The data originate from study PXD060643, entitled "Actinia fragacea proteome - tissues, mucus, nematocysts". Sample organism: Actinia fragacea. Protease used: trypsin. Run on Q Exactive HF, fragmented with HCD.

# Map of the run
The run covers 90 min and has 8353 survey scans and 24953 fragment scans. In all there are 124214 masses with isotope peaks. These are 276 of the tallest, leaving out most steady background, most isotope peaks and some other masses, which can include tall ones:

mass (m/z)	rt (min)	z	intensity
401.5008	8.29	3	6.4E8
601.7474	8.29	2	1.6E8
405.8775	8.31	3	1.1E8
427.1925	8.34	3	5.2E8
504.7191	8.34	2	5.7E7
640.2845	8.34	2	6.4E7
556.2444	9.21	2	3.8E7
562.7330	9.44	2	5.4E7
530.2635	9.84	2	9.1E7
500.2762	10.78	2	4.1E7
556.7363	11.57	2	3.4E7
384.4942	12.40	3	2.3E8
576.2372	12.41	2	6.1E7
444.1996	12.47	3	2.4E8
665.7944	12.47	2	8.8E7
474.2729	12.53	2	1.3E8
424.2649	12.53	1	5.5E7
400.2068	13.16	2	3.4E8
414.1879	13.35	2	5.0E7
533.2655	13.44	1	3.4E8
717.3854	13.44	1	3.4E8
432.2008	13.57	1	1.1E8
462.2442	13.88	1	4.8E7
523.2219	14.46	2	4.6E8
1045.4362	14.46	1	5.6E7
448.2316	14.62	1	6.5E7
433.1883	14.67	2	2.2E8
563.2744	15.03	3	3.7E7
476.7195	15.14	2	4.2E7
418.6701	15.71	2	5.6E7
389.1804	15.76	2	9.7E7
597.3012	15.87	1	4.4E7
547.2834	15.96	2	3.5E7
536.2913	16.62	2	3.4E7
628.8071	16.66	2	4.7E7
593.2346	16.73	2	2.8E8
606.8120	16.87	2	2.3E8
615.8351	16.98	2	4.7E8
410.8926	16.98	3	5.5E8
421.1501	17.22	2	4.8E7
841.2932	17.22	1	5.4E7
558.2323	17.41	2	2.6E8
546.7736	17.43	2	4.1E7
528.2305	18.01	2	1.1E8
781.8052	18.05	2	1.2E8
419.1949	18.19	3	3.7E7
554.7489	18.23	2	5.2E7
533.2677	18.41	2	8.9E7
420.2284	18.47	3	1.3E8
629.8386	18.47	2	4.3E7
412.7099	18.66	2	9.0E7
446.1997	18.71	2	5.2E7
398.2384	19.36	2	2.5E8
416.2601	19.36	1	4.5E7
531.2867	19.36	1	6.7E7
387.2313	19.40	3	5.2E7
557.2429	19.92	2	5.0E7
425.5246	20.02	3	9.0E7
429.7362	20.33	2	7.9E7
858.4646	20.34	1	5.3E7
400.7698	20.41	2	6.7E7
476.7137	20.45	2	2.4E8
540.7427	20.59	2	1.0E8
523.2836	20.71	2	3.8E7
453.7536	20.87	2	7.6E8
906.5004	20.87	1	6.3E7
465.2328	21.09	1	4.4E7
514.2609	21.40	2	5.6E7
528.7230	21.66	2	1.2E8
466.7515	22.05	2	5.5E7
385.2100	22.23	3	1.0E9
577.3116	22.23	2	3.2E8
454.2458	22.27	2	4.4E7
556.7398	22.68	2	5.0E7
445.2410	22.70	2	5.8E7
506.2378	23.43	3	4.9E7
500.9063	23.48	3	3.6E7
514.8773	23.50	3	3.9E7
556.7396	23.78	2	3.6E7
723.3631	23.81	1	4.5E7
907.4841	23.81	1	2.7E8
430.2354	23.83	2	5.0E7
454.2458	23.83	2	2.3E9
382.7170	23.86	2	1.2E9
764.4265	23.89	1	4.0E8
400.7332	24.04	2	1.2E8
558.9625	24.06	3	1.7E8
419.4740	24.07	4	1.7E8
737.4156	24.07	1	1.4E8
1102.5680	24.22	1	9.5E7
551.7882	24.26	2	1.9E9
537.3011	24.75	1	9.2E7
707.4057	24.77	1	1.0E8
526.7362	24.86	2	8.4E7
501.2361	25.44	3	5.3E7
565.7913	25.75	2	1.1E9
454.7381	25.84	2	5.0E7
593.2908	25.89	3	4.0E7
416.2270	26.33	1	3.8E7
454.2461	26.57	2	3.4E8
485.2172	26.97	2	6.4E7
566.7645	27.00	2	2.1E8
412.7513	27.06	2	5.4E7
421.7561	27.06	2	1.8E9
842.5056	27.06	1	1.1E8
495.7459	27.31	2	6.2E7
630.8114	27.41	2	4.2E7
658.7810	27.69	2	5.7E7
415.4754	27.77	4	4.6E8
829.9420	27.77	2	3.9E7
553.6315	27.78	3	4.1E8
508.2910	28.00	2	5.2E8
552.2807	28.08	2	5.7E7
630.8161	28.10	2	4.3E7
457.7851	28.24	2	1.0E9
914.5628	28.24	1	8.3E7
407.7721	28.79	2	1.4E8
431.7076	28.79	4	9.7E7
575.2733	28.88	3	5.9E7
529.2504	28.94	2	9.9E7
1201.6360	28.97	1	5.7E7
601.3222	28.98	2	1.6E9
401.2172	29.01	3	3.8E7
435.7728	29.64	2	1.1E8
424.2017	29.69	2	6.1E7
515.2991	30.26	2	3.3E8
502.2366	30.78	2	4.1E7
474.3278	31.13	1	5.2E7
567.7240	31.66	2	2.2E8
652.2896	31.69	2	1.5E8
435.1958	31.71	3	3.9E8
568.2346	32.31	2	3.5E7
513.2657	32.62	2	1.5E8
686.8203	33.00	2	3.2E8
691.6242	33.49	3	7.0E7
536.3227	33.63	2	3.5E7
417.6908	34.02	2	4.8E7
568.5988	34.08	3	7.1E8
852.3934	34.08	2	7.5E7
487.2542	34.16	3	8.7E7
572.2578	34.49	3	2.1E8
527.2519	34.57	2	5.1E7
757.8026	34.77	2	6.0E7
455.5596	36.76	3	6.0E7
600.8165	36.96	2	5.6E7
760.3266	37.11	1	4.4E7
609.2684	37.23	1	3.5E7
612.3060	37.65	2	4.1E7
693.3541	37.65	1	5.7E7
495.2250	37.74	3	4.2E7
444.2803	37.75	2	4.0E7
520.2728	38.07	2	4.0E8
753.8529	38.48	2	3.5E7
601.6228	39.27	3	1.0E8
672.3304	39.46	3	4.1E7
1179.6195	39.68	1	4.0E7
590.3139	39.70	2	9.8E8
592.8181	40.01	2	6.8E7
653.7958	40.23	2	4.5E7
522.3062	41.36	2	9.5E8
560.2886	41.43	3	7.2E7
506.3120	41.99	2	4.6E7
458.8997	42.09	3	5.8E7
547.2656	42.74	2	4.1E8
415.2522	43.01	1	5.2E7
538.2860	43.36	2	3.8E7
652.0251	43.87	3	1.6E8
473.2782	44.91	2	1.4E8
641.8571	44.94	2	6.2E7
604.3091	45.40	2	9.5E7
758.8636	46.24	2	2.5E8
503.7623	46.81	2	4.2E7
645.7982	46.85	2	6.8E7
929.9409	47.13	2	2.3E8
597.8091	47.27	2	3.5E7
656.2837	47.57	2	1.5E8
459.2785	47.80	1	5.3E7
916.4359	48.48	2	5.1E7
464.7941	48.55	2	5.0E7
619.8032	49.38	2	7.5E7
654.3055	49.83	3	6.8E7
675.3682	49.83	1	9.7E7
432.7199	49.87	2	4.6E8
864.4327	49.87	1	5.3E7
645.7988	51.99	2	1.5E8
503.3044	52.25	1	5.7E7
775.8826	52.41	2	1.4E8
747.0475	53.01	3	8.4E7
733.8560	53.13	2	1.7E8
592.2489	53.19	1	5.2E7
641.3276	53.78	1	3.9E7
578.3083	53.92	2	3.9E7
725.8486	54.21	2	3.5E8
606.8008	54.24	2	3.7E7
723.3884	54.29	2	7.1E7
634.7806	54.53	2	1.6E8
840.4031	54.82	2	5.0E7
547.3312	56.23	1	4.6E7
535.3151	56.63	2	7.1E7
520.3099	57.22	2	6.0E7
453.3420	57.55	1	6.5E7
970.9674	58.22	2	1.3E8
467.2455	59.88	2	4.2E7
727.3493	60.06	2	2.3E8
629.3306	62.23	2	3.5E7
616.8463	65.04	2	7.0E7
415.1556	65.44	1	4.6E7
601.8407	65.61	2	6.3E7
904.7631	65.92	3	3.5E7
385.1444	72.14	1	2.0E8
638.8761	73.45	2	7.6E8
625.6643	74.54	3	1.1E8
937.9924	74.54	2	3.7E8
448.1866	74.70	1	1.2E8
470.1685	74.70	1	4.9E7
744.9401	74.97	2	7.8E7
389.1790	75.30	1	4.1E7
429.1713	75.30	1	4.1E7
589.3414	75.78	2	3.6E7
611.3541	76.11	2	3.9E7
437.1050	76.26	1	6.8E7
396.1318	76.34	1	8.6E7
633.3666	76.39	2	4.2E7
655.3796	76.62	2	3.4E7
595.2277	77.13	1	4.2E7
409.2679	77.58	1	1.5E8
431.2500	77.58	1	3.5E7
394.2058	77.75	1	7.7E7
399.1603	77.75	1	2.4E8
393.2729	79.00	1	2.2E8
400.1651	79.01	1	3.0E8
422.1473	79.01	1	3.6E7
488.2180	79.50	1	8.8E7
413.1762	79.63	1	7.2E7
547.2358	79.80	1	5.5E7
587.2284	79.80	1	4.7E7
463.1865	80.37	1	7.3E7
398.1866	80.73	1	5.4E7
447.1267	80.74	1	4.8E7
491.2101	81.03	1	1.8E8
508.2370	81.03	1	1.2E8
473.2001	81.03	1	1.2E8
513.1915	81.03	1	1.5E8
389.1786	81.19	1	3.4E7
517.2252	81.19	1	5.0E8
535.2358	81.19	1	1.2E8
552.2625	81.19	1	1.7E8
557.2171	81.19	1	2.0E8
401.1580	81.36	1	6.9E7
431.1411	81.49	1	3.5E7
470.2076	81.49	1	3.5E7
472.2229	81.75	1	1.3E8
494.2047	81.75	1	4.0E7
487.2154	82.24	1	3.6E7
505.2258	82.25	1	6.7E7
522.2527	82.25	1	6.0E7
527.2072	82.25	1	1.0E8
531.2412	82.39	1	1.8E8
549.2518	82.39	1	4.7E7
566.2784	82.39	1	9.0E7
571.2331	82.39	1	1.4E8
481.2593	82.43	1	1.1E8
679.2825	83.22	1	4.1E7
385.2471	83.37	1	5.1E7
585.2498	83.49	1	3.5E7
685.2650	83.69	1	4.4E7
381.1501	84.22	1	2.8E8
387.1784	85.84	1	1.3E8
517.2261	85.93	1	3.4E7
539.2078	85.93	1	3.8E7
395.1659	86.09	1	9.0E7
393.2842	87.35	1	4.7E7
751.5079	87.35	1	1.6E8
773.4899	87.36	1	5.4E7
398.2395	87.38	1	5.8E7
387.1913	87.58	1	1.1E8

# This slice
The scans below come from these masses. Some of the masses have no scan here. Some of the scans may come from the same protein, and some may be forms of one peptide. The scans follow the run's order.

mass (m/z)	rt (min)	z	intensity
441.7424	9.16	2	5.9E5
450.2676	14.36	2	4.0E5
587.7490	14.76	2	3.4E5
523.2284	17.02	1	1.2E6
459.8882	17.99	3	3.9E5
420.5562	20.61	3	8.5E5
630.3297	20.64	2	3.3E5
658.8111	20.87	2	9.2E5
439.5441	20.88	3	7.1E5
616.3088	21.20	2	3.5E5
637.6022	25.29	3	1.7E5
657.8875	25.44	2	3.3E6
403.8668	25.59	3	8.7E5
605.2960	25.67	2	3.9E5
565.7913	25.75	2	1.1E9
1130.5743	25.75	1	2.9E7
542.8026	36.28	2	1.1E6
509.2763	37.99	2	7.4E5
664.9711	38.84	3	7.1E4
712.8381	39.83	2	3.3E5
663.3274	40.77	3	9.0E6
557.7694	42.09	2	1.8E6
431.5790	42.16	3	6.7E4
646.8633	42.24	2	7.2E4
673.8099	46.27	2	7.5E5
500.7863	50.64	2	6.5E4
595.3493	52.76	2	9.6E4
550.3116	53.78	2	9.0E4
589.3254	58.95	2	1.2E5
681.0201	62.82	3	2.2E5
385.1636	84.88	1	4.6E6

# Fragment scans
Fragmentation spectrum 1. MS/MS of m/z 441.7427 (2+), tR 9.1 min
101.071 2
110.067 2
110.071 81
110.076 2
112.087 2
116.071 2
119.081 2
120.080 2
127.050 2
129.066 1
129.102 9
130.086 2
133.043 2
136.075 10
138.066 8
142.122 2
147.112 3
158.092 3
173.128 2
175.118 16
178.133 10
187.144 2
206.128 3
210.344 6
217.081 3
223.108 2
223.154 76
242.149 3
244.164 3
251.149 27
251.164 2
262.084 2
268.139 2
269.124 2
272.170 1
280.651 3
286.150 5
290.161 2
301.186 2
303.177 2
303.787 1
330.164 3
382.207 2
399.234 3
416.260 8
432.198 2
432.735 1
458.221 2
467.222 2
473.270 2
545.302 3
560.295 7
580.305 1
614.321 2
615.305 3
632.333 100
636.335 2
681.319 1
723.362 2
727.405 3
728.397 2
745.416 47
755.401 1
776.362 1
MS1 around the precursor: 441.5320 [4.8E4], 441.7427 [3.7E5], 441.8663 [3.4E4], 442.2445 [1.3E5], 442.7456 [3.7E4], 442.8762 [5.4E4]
Assigned peaks:
- y1 +R, 175.118
- y2 +Q, 303.177
- y3 +L, 416.260
- y4 +E, 545.302
- y5 +S, 632.333
- y6 +I, 745.416
- b2 +HI, 251.149
- b4 +SE, 467.222
- b5 +L, 580.305
- y1-17, 158.092
- y2-17, 286.150
- y3-17, 399.234
- y5-18, 614.321
- y5-17, 615.305
- y6-18, 727.405
- y6-17, 728.397
- a2, 223.154
- prec-18(2+), 432.735
- int SE, 217.081
- int LQ, 242.149
- int ISE, 330.164
- int SELQ, 458.221
- Q immonium, 101.071
- H immonium, 110.071
- R-17 immonium, 112.087
Candidate: HISELQR, almost certain
Protein: Uncharacterized protein LOC116300680 isoform X1 (LOC116300680, A0A6P8IFD1, Actinia tenebrosa)

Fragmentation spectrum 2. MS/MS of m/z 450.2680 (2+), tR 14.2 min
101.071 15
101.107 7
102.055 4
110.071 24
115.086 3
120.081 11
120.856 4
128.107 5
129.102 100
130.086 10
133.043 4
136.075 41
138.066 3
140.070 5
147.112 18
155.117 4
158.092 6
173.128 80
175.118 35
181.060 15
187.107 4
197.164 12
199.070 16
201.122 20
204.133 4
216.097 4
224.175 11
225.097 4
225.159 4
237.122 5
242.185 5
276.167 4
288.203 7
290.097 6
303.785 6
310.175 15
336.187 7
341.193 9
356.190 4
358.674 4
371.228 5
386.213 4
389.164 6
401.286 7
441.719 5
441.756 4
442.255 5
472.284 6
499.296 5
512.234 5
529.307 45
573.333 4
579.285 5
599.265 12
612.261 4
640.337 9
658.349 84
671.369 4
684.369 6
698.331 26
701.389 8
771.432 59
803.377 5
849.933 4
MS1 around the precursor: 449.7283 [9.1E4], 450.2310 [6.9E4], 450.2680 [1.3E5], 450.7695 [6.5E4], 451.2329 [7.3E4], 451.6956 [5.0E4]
Assigned peaks:
- y1 +R, 175.118
- y2 +I, 288.203
- y4 +PS, 472.284
- y5 +G, 529.307
- y6 +E, 658.349
- y7 +L, 771.432
- b2 +KL, 242.185
- b3 +E, 371.228
- y1-17, 158.092
- y6-18, 640.337
- b2-18, 224.175
- b2-17, 225.159
- a1, 101.107
- prec-17(2+), 441.756
- E immonium, 102.055
- prec-17(2+) iso1, 442.255
Candidate: KLEGPSIR, almost certain
Protein: Uncharacterized protein LOC116300680 isoform X1 (LOC116300680, A0A6P8IFD1, Actinia tenebrosa)

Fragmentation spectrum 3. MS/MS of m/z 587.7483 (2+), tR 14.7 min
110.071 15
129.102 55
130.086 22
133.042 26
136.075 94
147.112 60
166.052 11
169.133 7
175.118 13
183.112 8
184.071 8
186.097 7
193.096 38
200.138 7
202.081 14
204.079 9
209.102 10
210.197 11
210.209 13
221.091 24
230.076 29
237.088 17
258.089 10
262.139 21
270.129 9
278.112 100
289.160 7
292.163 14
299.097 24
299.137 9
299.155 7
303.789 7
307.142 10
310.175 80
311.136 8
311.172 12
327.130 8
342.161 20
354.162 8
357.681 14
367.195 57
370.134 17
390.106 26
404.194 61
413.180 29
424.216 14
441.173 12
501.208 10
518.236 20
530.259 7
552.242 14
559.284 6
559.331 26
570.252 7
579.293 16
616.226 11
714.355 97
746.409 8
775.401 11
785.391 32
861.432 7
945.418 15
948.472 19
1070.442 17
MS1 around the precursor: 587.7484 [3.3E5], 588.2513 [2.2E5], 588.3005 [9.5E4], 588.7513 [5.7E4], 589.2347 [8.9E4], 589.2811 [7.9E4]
Assigned peaks:
- y1 +K, 147.112
- y2 +C[+57.0215], 307.142
- y3 +P, 404.194
- y4 +N, 518.236
- y6 +PV, 714.355
- y6(2+), 357.681
- y7 +A, 785.391
- y8 +C[+57.0215], 945.418
- b2 +ND, 230.076
- b3 +C[+57.0215], 390.106
- y1-18, 129.102
- y1-17, 130.086
- y4-17, 501.208
- a2, 202.081
- int PVN, 311.172
- C(cam) immonium, 133.042
Candidate: NDC[+57.0215]APVNPC[+57.0215]K, almost certain
Protein: Fibrillin-2-like (LOC116301284, A0A6P8IHD2, Actinia tenebrosa)

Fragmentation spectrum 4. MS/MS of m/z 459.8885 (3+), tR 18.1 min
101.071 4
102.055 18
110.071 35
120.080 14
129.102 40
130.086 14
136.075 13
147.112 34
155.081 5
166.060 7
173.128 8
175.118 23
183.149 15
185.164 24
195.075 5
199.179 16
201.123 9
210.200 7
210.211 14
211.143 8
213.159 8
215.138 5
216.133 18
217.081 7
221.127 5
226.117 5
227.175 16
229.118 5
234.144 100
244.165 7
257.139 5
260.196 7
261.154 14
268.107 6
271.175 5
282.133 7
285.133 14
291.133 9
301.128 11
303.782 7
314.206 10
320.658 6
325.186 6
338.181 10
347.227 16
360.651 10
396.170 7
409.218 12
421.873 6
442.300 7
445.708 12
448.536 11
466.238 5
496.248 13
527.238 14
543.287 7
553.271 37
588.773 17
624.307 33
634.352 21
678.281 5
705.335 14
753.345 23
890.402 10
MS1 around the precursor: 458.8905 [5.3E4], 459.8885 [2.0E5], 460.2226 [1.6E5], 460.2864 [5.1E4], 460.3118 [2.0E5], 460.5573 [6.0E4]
Assigned peaks:
- y1 +R, 175.118
- y2 +Y, 338.181
- y3 +A, 409.218
- y4 +S, 496.248
- y5 +G, 553.271
- y6 +A, 624.307
- y7 +E, 753.345
- y8 +H, 890.402
- y8(2+), 445.708
- y9(2+) +Y, 527.238
- y11(3+) +PI, 421.873
- b3 +NPI, 325.186
- b2-17, 195.075
- E immonium, 102.055
- H immonium, 110.071
- Y immonium, 136.075
Candidate: NPIYHEAGSAYR, almost certain
Protein: Protein phosphatase 1 regulatory subunit 7-like (LOC116304666, A0A6P8IW43, Actinia tenebrosa)

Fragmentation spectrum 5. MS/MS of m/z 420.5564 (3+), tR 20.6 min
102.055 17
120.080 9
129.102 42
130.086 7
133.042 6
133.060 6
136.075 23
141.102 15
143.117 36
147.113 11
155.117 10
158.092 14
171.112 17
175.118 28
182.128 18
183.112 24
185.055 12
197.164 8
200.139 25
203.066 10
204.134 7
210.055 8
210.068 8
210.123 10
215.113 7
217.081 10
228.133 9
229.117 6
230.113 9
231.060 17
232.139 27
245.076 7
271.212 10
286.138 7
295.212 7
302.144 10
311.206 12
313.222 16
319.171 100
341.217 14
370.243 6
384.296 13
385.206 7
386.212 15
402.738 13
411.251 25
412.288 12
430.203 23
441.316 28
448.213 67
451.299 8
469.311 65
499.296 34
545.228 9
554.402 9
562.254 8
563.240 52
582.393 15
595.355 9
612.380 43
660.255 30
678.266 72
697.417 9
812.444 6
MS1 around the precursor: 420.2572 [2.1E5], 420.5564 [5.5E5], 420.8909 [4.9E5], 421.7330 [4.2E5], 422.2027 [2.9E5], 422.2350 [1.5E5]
Assigned peaks:
- y1 +R, 175.118
- y2 +G, 232.139
- y3 +S, 319.171
- y4 +E, 448.213
- y5 +N[+0.9840], 563.240
- y6 +D, 678.266
- b3 +KIA, 313.222
- b4 +V, 412.288
- b5 +G, 469.311
- b6 +I, 582.393
- b7 +D, 697.417
- b8 +N[+0.9840], 812.444
- y1-17, 158.092
- y2-17, 215.113
- y3-17, 302.144
- y4-18, 430.203
- y5-18, 545.228
- y6-18, 660.255
- b3-18, 295.212
- b5-18, 451.299
- a4, 384.296
- a5, 441.316
- a6, 554.402
- int AV-28, 143.117
- int AV, 171.112
- int DN[+0.9840]-28, 203.066
- int ES, 217.081
- int AVG, 228.133
- int ID, 229.117
- int DN[+0.9840], 231.060
- int N[+0.9840]E, 245.076
- int GID, 286.138
- int IAVG, 341.217
- int VGID, 385.206
- E immonium, 102.055
Candidate: KIAVGIDN[+0.9840]ESGR, highly likely
Protein: DELTA-actitoxin-Afr1e (A0A515MEM9, Actinia fragacea)

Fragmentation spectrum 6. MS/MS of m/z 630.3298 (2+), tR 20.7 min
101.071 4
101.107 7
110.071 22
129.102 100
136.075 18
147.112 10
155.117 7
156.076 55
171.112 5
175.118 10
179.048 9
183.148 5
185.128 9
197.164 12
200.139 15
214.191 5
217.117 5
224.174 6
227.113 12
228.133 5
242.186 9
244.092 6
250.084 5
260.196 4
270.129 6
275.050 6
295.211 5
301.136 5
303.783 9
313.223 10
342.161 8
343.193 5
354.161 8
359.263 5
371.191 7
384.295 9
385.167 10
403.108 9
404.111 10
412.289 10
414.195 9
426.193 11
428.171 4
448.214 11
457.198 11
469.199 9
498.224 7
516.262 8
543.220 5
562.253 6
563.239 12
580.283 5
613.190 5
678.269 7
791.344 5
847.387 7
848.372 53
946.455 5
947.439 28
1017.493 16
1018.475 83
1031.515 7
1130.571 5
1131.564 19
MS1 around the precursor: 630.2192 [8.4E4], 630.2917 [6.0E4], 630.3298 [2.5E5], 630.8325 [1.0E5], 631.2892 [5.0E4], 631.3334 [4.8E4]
Same neutral mass as scan 5, at another charge and at about the same time. Shared peaks include that scan's b3, b4, y1, y4, y5 and y6.
Assigned peaks:
- y1 +R, 175.118
- y4 +ESG, 448.214
- y5 +N[+0.9840], 563.239
- y6 +D, 678.269
- y7 +I, 791.344
- y8 +G, 848.372
- y9 +V, 947.439
- y10 +A, 1018.475
- y11 +I, 1131.564
- b2 +KI, 242.186
- b3 +A, 313.223
- b4 +V, 412.289
- b2-18, 224.174
- b3-18, 295.211
- a1, 101.107
- a2, 214.191
- a4, 384.295
- int AVG, 228.133
Candidate: KIAVGIDN[+0.9840]ESGR, almost certain
Protein: DELTA-actitoxin-Afr1e (A0A515MEM9, Actinia fragacea)

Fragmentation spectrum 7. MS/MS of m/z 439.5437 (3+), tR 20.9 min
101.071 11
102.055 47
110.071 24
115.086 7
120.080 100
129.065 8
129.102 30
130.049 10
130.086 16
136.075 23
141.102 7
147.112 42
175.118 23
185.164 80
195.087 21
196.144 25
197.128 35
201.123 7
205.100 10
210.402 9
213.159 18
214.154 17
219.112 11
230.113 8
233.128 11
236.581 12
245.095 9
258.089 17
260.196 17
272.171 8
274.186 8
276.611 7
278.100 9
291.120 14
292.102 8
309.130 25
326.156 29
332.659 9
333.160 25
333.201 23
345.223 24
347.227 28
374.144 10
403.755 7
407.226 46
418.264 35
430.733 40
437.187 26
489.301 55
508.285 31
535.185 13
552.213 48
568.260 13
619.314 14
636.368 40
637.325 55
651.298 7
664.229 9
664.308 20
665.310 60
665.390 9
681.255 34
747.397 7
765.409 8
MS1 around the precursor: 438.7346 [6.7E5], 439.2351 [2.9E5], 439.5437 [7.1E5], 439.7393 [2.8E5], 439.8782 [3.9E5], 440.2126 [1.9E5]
Assigned peaks:
- y1 +K, 147.112
- y2 +L, 260.196
- y3 +S, 347.227
- y4 +A, 418.264
- y5 +A, 489.301
- y6 +F, 636.368
- y7 +E, 765.409
- b2 +HG, 195.087
- b3 +N, 309.130
- b4 +Q, 437.187
- b5 +D, 552.213
- b5(2+), 276.611
- b6 +E, 681.255
- y1-18, 129.102
- y1-17, 130.086
- y4-17(2+), 201.123
- y7-18, 747.397
- b3-18, 291.120
- b3-17, 292.102
- b5-17, 535.185
- b6-17, 664.229
- int FA, 219.112
- int AAS, 230.113
- Q immonium, 101.071
- E immonium, 102.055
- H immonium, 110.071
- F immonium, 120.080
Candidate: HGNQDEFAASLK, almost certain
Protein: Myophilin-like isoform X2 (LOC116298992, A0A6P8I4G1, Actinia tenebrosa)

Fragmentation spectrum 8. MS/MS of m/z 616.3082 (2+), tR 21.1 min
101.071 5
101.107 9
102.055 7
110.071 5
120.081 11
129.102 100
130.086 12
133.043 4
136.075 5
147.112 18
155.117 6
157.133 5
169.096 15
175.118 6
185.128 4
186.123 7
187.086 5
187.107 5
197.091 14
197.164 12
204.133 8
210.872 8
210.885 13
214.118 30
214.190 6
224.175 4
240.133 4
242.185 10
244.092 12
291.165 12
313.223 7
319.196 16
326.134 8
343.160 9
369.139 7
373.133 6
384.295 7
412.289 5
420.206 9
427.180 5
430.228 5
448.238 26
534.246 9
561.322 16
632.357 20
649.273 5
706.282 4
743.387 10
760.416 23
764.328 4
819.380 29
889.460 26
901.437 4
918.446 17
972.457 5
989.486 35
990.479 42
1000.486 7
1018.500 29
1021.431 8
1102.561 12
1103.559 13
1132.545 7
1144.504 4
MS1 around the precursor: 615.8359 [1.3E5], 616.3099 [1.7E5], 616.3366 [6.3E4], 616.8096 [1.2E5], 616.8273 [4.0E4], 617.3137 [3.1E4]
Assigned peaks:
- y1 +K, 147.112
- y3 +TA, 319.196
- y4 +E, 448.238
- y5 +I, 561.322
- y6 +A, 632.357
- y7 +Q, 760.416
- y8 +E, 889.460
- y9 +E, 1018.500
- y10 +N, 1132.545
- b2 +VN, 214.118
- b3 +E, 343.160
- y1-18, 129.102
- y1-17, 130.086
- y4-18, 430.228
- y7-17, 743.387
- y9-18, 1000.486
- b2-17, 197.091
- b3-17, 326.134
- a2, 186.123
- int NEE, 373.133
- Q immonium, 101.071
- K immonium, 101.107
- E immonium, 102.055
Candidate: VNEEQAIETAK, almost certain
Protein: Ubiquitin-conjugating enzyme E2 N (LOC116301426, A0A6P8IHZ7, Actinia tenebrosa)
Further peaks fit a co-eluting peptide: KIAVGIDNESGK (2+), giving y2 204.133, b2 242.185, y3 291.165, b3 313.223, b4 412.289, y4 420.206, y5 534.246, y6 649.273, y8 819.380, y9 918.446, y10 989.486

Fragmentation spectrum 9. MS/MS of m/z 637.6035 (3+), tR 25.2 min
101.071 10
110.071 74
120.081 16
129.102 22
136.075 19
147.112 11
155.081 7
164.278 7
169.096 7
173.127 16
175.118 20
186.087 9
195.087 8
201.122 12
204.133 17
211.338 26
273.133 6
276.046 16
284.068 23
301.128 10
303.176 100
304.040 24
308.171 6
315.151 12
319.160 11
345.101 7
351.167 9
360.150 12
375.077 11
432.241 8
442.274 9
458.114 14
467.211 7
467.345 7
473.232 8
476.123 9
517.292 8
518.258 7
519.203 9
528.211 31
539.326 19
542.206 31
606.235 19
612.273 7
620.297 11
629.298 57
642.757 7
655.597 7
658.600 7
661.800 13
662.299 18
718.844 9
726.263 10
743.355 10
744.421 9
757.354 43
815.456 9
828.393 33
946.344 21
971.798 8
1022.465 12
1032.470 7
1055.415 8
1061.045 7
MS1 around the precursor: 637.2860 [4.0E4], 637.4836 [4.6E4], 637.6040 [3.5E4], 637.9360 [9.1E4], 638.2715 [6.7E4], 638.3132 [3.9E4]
Assigned peaks:
- y1 +R, 175.118
- y2 +Q, 303.176
- y5 +PND, 629.298
- y5(2+), 315.151
- y7 +GA, 757.354
- y8 +A, 828.393
- y10 +GH, 1022.465
- y12(2+) +HY, 661.800
- b2 +C[+39.9949]C[+57.0215], 304.040
- b3 +A, 375.077
- b4 +T, 476.123
- b6 +LH, 726.263
- b8 +YG, 946.344
- b9(2+) +H, 542.206
- b11(2+) +AG, 606.235
- y5-17, 612.273
- b4-18, 458.114
- a2, 276.046
- int AP, 169.096
- int GH, 195.087
- int HY-28, 273.133
- int HY, 301.128
- Q immonium, 101.071
- H immonium, 110.071
- Y immonium, 136.075
- y12(2+) iso1, 662.299
Candidate: C[+39.9949]C[+57.0215]ATLHYGHAGAPNDQR, highly likely
Protein: Xaa-Pro dipeptidase (LOC116293104, A0A6P8HKP6, Actinia tenebrosa)

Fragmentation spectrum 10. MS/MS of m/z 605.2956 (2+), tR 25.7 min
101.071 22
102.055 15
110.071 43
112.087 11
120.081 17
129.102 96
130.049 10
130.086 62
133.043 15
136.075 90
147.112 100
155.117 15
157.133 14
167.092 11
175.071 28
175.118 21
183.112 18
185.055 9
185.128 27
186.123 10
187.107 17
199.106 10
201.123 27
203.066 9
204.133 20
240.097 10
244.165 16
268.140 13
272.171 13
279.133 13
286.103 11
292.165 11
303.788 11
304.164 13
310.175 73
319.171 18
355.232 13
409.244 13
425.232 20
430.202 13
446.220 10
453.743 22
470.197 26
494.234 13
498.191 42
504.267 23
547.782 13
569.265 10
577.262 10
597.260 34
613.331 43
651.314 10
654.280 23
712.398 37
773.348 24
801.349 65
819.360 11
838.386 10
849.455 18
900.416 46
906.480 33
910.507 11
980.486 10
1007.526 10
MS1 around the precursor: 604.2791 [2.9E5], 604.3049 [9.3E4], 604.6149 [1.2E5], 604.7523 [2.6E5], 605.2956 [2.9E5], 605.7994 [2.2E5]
Assigned peaks:
- y1 +K, 147.112
- y2 +Y, 310.175
- y3 +V, 409.244
- y5 +GF, 613.331
- y6 +V, 712.398
- y7 +H, 849.455
- y7(2+), 425.232
- y8 +G, 906.480
- y8(2+), 453.743
- y9 +T, 1007.526
- y9(2+), 504.267
- y10(2+) +S, 547.782
- b2 +DS, 203.066
- b5 +TGH, 498.191
- b6 +V, 597.260
- b7 +G, 654.280
- b8 +F, 801.349
- b9 +V, 900.416
- y1-18, 129.102
- y1-17, 130.086
- y2-18, 292.165
- b2-18, 185.055
- b3-18, 286.103
- a2, 175.071
- a5, 470.197
- a6, 569.265
- int VGF, 304.164
- H immonium, 110.071
- F immonium, 120.081
- Y immonium, 136.075
Candidate: DSTGHVGFVYK, almost certain
Protein: Syntenin-1-like (LOC116303745, A0A6P8IQJ3, Actinia tenebrosa)

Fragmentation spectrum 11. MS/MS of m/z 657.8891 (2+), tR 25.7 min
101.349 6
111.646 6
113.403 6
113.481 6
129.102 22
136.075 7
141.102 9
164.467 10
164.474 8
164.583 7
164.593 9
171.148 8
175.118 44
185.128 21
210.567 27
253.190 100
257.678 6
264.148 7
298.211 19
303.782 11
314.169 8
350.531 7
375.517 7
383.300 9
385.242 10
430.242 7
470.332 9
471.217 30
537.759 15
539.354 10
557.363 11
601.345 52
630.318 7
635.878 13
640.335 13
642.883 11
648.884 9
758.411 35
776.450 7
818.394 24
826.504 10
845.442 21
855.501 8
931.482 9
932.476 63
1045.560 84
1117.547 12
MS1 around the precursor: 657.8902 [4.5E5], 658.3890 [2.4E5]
Assigned peaks: no assignments
Candidate: no confident match

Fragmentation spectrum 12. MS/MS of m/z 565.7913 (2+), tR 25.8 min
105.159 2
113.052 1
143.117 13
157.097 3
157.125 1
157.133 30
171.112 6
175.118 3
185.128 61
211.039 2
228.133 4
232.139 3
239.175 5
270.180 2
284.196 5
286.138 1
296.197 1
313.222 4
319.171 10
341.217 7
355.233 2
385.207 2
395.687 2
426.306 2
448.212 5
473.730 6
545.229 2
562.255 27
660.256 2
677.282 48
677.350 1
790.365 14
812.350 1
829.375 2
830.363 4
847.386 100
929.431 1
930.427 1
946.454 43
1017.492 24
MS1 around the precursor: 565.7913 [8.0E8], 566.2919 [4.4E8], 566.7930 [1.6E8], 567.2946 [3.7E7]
Against scan 5, the neutral mass is about 129.08 Da lighter. Recurring here: scan 5's y1, y2, y3 and y4.
Assigned peaks:
- y1 +R, 175.118
- y2 +G, 232.139
- y3 +S, 319.171
- y4 +E, 448.212
- y5 +N, 562.255
- y6 +D, 677.282
- y7 +I, 790.365
- y7(2+), 395.687
- y8 +G, 847.386
- y9 +V, 946.454
- y9(2+), 473.730
- y10 +A, 1017.492
- b2 +IA, 185.128
- b3 +V, 284.196
- b4 +G, 341.217
- y5-17, 545.229
- y6-17, 660.256
- y8-18, 829.375
- y8-17, 830.363
- y9-17, 929.431
- a2, 157.133
- a4, 313.222
- int AV-28, 143.117
- int VG, 157.097
- int AV, 171.112
- int AVG, 228.133
- int VGI, 270.180
- int GID, 286.138
- int VGID, 385.207
- y9-17 iso1, 930.427
Candidate: IAVGIDNESGR, almost certain
Protein: DELTA-actitoxin-Afr1e (A0A515MEM9, Actinia fragacea)

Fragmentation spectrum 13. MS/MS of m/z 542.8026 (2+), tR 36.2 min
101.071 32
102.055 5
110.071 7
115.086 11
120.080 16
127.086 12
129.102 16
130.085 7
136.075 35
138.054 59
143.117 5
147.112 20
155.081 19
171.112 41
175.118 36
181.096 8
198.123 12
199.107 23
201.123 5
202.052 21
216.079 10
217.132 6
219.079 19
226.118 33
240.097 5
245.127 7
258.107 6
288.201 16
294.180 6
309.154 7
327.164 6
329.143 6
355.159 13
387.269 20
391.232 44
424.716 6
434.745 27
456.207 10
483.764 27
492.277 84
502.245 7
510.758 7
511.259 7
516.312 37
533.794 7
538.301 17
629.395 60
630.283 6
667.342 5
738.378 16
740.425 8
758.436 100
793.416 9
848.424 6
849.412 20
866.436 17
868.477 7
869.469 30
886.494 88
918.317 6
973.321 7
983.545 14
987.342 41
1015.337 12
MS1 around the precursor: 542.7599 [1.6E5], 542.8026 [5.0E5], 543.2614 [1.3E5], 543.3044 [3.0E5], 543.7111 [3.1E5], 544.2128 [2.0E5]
Assigned peaks:
- y1 +R, 175.118
- y2 +L, 288.201
- y3 +V, 387.269
- y4 +E, 516.312
- y5 +L, 629.395
- y6 +E, 758.436
- y7 +Q, 886.494
- y8 +P, 983.545
- y8(2+), 492.277
- b2 +TP, 199.107
- b3 +Q, 327.164
- b4 +E, 456.207
- y6-18, 740.425
- y7-18, 868.477
- y7-17, 869.469
- y7-18(2+), 434.745
- y8-17(2+), 483.764
- b2-18, 181.096
- b3-18, 309.154
- a2, 171.112
- prec-18(2+), 533.794
- int PQ-28, 198.123
- int PQ, 226.118
- int QE-18, 240.097
- int QE, 258.107
- int PQE, 355.159
- Q immonium, 101.071
- E immonium, 102.055
Candidate: TPQELEVLR, almost certain
Protein: Xaa-Pro dipeptidase (LOC116293104, A0A6P8HKP6, Actinia tenebrosa)
Further peaks fit a co-eluting peptide: AM[+15.9949]QAEFPFK (2+), giving y1 147.112, b2 219.079, y2 294.180, y3 391.232, y4 538.301, y5 667.342, y6 738.378, y7 866.436

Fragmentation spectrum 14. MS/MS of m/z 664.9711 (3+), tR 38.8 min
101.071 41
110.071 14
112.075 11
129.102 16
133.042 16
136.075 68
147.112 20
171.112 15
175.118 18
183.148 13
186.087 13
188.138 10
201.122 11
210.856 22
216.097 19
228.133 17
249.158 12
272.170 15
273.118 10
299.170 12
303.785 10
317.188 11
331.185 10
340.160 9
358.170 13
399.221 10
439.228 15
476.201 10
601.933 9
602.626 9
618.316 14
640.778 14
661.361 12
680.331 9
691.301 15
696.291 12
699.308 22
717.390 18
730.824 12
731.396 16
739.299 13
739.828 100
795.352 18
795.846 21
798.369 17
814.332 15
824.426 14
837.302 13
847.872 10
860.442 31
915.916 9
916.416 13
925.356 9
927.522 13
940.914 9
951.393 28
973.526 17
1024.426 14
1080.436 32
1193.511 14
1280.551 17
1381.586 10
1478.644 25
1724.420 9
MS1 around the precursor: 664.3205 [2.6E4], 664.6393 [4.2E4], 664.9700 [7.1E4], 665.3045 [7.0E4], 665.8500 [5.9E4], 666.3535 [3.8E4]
Assigned peaks: no assignments
Candidate: not identified

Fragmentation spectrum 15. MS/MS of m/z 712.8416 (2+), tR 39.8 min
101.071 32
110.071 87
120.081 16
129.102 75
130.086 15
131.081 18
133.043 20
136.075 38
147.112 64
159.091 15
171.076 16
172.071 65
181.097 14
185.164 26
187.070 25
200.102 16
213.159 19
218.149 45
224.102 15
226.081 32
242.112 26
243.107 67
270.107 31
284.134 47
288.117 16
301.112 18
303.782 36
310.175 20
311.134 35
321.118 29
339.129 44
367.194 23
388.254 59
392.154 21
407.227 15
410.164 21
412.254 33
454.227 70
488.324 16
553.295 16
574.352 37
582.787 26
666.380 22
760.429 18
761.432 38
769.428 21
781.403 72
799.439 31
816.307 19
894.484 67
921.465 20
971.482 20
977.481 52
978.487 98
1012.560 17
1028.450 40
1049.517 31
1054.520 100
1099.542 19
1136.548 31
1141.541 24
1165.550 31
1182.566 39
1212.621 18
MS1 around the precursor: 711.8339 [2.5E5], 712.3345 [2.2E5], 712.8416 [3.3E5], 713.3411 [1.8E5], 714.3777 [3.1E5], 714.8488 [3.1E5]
Assigned peaks:
- y1 +K, 147.112
- y2 +Y, 310.175
- y3 +G, 367.194
- y4 +S, 454.227
- y5 +V, 553.295
- y6 +L, 666.380
- y7 +D, 781.403
- y8 +I, 894.484
- y9 +C[+57.0215], 1054.520
- y10 +Q, 1182.566
- b2 +NG, 172.071
- b3 +A, 243.107
- y1-18, 129.102
- y1-17, 130.086
- y10-17, 1165.550
- y10-18(2+), 582.787
- b3-17, 226.081
- Q immonium, 101.071
- C(cam) immonium, 133.043
- Y immonium, 136.075
Candidate: NGAQC[+57.0215]IDLVSGYK, almost certain
Protein: Fibrillin-2-like (LOC116301284, A0A6P8IHD2, Actinia tenebrosa)

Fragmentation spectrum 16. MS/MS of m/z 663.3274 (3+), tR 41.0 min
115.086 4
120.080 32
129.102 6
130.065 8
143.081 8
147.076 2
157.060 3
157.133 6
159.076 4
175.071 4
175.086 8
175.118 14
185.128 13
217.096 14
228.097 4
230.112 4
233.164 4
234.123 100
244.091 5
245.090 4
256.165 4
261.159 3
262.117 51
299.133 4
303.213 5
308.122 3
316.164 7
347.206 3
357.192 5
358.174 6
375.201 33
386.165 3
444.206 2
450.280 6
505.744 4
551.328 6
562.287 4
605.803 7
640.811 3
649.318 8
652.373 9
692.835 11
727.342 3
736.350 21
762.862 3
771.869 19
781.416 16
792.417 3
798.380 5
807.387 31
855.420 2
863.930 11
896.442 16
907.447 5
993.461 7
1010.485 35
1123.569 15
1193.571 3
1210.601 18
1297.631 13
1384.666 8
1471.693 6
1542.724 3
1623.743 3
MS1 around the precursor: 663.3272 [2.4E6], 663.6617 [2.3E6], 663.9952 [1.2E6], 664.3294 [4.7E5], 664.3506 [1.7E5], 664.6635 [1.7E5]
Assigned peaks: no assignments
Candidate: not identified

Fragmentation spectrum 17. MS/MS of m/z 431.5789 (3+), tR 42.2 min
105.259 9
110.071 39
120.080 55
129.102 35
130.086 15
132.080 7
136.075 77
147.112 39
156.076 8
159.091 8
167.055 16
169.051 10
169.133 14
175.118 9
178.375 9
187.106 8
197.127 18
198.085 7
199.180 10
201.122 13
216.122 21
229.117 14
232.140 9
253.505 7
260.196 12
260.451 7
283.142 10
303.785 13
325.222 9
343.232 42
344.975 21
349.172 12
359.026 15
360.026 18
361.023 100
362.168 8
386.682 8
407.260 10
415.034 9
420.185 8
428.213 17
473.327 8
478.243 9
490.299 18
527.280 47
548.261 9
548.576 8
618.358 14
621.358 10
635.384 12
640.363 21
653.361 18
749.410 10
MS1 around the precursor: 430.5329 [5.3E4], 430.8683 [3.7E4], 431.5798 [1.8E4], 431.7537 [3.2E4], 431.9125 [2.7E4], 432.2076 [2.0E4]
Assigned peaks:
- y1 +K, 147.112
- y3 +PV, 343.232
- y4 +F, 490.299
- y5 +Y, 653.361
- b4, 428.213
- b5 +V, 527.280
- b6 +L, 640.363
- y1-18, 129.102
- y1-17, 130.086
- y3-18, 325.222
- F immonium, 120.080
- Y immonium, 136.075
Candidate: KPSDVLYFPVK, highly likely
Protein: Uncharacterized protein LOC116301235 (LOC116301235, A0A6P8IHH2, Actinia tenebrosa)

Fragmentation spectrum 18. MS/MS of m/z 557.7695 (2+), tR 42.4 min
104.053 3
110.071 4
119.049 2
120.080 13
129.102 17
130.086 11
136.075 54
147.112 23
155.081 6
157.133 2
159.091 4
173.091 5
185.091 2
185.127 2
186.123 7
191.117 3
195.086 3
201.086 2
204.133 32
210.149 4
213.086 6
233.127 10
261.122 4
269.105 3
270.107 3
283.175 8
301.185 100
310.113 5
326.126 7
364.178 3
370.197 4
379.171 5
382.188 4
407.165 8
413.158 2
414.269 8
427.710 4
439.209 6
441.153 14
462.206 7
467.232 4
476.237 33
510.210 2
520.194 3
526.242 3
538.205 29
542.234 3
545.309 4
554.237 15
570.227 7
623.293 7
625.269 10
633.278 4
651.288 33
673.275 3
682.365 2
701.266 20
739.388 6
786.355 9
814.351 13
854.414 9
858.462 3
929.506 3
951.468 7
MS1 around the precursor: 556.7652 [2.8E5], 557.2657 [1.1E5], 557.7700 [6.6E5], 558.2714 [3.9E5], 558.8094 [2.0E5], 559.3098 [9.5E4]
Assigned peaks: no assignments
Candidate: no peptide assigned

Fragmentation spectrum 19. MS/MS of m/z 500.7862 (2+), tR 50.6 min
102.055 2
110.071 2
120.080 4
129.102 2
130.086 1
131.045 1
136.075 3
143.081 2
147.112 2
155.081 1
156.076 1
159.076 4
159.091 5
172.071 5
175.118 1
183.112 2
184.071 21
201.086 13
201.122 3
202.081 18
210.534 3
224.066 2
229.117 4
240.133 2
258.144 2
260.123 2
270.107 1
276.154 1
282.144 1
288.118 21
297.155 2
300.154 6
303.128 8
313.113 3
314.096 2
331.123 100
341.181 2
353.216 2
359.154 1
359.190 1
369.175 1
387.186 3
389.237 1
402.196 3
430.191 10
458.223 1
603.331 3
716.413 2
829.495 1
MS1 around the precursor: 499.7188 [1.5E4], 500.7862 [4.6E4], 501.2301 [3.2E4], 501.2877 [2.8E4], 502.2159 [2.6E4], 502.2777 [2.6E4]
Assigned peaks:
- y1 +K, 147.112
- y2 +E, 276.154
- y3 +L, 389.237
- y5 +DV, 603.331
- y6 +I, 716.413
- y7 +L, 829.495
- b2 +GN, 172.071
- y1-18, 129.102
- y1-17, 130.086
- y2-18, 258.144
- E immonium, 102.055
Candidate: GNLIDVLEK, highly likely
Protein: Cytoplasmic protein NCK2-like (LOC116289953, A0A6P8H8M0, Actinia tenebrosa)

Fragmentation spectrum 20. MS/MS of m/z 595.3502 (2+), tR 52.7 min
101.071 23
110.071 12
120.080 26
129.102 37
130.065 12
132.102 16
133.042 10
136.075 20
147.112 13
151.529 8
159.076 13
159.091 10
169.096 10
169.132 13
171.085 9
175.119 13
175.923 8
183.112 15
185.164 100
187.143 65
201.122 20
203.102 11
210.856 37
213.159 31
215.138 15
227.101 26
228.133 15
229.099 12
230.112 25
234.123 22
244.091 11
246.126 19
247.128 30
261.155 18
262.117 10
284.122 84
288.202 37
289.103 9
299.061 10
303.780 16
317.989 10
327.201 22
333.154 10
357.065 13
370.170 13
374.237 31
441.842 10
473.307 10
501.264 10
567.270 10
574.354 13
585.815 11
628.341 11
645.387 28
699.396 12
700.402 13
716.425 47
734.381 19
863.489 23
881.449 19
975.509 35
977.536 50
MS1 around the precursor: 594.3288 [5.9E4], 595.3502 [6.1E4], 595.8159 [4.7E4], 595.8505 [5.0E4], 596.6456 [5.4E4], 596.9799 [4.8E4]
Assigned peaks:
- y1 +K, 147.112
- y2 +N, 261.155
- y3 +L, 374.237
- y4 +V, 473.307
- y5 +T, 574.354
- y6 +A, 645.387
- y7 +A, 716.425
- y8 +F, 863.489
- y9 +N, 977.536
- b2 +VL, 213.159
- b3 +N, 327.201
- y1-18, 129.102
- y7-17, 699.396
- a2, 185.164
- int NFA, 333.154
- F immonium, 120.080
Candidate: VLNFAATVLNK, almost certain
Protein: Uncharacterized protein LOC116300680 isoform X1 (LOC116300680, A0A6P8IFD1, Actinia tenebrosa)

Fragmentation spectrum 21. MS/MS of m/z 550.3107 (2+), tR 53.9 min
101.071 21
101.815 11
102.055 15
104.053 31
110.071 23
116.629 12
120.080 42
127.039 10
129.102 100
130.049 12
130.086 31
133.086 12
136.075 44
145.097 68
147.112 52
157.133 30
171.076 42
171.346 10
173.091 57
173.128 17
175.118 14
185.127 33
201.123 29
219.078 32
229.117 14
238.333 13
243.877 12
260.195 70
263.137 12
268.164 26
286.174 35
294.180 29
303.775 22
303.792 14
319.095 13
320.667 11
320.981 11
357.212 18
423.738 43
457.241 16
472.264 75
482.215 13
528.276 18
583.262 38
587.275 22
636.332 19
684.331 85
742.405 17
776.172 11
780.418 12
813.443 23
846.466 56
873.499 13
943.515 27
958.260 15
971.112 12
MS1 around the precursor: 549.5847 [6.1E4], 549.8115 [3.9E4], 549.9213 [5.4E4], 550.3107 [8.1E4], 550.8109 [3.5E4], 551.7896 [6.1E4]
Assigned peaks:
- y1 +K, 147.112
- y2 +F, 294.180
- y3 +Y, 457.241
- y4 +A, 528.276
- y6 +TL, 742.405
- y7 +A, 813.443
- b2 +TA, 173.091
- b3 +L, 286.174
- b4 +A, 357.212
- y1-18, 129.102
- y1-17, 130.086
- b3-18, 268.164
- a2, 145.097
- F immonium, 120.080
- Y immonium, 136.075
Candidate: TALATLAYFK at M+1, almost certain
Protein: Uncharacterized protein LOC116300680 isoform X1 (LOC116300680, A0A6P8IFD1, Actinia tenebrosa)

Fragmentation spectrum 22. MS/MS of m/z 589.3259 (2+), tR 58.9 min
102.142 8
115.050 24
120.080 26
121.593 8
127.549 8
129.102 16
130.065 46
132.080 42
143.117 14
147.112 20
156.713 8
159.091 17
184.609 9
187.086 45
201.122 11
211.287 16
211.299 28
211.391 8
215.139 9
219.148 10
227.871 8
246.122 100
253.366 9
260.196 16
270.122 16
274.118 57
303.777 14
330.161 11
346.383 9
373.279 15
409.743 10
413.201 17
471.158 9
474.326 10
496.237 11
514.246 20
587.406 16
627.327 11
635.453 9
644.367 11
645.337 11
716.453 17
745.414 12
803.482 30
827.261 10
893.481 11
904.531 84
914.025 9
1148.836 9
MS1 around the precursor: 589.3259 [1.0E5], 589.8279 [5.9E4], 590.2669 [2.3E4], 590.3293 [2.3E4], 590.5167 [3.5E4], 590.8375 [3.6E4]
Assigned peaks:
- y1 +K, 147.112
- y2 +L, 260.196
- y3 +I, 373.279
- y4 +T, 474.326
- y5 +L, 587.406
- y6 +E, 716.453
- y7 +S, 803.482
- y8 +T, 904.531
- b2 +SW, 274.118
- y1-18, 129.102
- a2, 246.122
- int LT, 215.139
- int SEL, 330.161
- W immonium, 159.091
Candidate: SWTSELTILK, almost certain
Protein: Uncharacterized protein LOC116300680 isoform X1 (LOC116300680, A0A6P8IFD1, Actinia tenebrosa)

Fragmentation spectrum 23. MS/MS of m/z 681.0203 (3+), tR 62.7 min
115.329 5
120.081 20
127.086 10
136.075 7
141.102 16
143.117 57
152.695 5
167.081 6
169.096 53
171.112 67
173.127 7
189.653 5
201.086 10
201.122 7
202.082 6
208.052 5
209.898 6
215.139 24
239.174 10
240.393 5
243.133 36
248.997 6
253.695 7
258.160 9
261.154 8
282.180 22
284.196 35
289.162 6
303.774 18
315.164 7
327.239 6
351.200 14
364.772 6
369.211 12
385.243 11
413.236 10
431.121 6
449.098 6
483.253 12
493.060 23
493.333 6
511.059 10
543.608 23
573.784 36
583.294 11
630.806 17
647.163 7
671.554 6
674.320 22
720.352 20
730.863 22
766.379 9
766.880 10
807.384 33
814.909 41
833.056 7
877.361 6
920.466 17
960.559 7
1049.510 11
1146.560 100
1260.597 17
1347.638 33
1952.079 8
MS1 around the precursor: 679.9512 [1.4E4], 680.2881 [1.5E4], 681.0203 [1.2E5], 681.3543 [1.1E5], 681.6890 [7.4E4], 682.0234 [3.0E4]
Assigned peaks:
- y2 +NR, 289.162
- y4 +FF, 583.294
- y5 +H, 720.352
- y6 +S, 807.384
- y7 +I, 920.466
- y8 +E, 1049.510
- y9 +P, 1146.560
- y9(2+), 573.784
- y10 +N, 1260.597
- y10(2+), 630.806
- y11 +S, 1347.638
- y11(2+), 674.320
- y12(2+) +L, 730.863
- y13(2+) +A, 766.379
- y14(2+) +P, 814.909
- b2 +AV, 171.112
- b3 +L, 284.196
- b4 +E, 413.236
- a2, 143.117
- a4, 385.243
- int PA-28, 141.102
- int PA, 169.096
- int LS-28, 173.127
- int LS, 201.122
- int SN, 202.082
- int LE-28, 215.139
- int LE, 243.133
- int PAL, 282.180
- int LSN, 315.164
- int PALS, 369.211
- int PALSN, 483.253
- F immonium, 120.081
- y13(2+) iso1, 766.880
Candidate: AVLEPALSNPEISHFFNR, almost certain
Protein: Xaa-Pro dipeptidase (LOC116293104, A0A6P8HKP6, Actinia tenebrosa)

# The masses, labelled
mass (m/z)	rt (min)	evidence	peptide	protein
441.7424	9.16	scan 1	HISELQR	Uncharacterized protein LOC116300680 isoform X1 (A0A6P8IFD1)
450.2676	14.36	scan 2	KLEGPSIR	Uncharacterized protein LOC116300680 isoform X1 (A0A6P8IFD1)
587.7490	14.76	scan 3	NDC[+57.0215]APVNPC[+57.0215]K	Fibrillin-2-like (A0A6P8IHD2)
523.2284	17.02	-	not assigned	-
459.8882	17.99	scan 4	NPIYHEAGSAYR	Protein phosphatase 1 regulatory subunit 7-like (A0A6P8IW43)
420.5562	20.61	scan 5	KIAVGIDN[+0.9840]ESGR	DELTA-actitoxin-Afr1e (A0A515MEM9)
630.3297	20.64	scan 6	KIAVGIDN[+0.9840]ESGR	DELTA-actitoxin-Afr1e (A0A515MEM9)
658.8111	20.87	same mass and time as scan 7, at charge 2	HGNQDEFAASLK	Myophilin-like isoform X2 (A0A6P8I4G1)
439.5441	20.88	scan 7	HGNQDEFAASLK	Myophilin-like isoform X2 (A0A6P8I4G1)
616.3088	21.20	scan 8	VNEEQAIETAK	Ubiquitin-conjugating enzyme E2 N (A0A6P8IHZ7)
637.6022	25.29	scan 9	C[+39.9949]C[+57.0215]ATLHYGHAGAPNDQR	Xaa-Pro dipeptidase (A0A6P8HKP6)
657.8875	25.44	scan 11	not assigned	-
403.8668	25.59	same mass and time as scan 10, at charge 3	DSTGHVGFVYK	Syntenin-1-like (A0A6P8IQJ3)
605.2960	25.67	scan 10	DSTGHVGFVYK	Syntenin-1-like (A0A6P8IQJ3)
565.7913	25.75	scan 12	IAVGIDNESGR	DELTA-actitoxin-Afr1e (A0A515MEM9)
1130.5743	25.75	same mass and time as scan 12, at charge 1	IAVGIDNESGR	DELTA-actitoxin-Afr1e (A0A515MEM9)
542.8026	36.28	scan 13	TPQELEVLR	Xaa-Pro dipeptidase (A0A6P8HKP6)
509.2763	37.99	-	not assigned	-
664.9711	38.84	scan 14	not assigned	-
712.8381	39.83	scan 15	NGAQC[+57.0215]IDLVSGYK	Fibrillin-2-like (A0A6P8IHD2)
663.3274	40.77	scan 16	not assigned	-
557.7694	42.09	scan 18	not assigned	-
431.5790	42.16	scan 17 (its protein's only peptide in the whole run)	KPSDVLYFPVK	Uncharacterized protein LOC116301235 (A0A6P8IHH2) (rests on one peptide)
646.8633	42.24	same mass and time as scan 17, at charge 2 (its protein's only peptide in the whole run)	KPSDVLYFPVK	Uncharacterized protein LOC116301235 (A0A6P8IHH2) (rests on one peptide)
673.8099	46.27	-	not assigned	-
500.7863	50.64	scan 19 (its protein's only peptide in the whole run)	GNLIDVLEK	Cytoplasmic protein NCK2-like (A0A6P8H8M0) (rests on one peptide)
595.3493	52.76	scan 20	VLNFAATVLNK	Uncharacterized protein LOC116300680 isoform X1 (A0A6P8IFD1)
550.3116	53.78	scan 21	TALATLAYFK at M+1	Uncharacterized protein LOC116300680 isoform X1 (A0A6P8IFD1)
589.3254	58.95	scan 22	SWTSELTILK	Uncharacterized protein LOC116300680 isoform X1 (A0A6P8IFD1)
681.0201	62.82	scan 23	AVLEPALSNPEISHFFNR	Xaa-Pro dipeptidase (A0A6P8HKP6)
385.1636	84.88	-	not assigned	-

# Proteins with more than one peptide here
- Scans 1, 2, 20, 21 and 22: 5 peptides of Uncharacterized protein LOC116300680 isoform X1 (LOC116300680, A0A6P8IFD1, Actinia tenebrosa). These scans cover residues 1541-1551, 1604-1613, 2122-2131, 4655-4661 and 4796-4803 of its 4885 residues.
- Scans 3 and 15: 2 peptides of Fibrillin-2-like (LOC116301284, A0A6P8IHD2, Actinia tenebrosa). These scans cover residues 946-955 and 1566-1578 of its 2051 residues.
- Scans 5, 6 and 12: 2 peptides of DELTA-actitoxin-Afr1e (A0A515MEM9, Actinia fragacea). These scans cover residues 32-43 of its 179 residues.
- Scans 9, 13 and 23: 3 peptides of Xaa-Pro dipeptidase (LOC116293104, A0A6P8HKP6, Actinia tenebrosa). These scans cover residues 187-195, 249-265 and 419-436 of its 495 residues.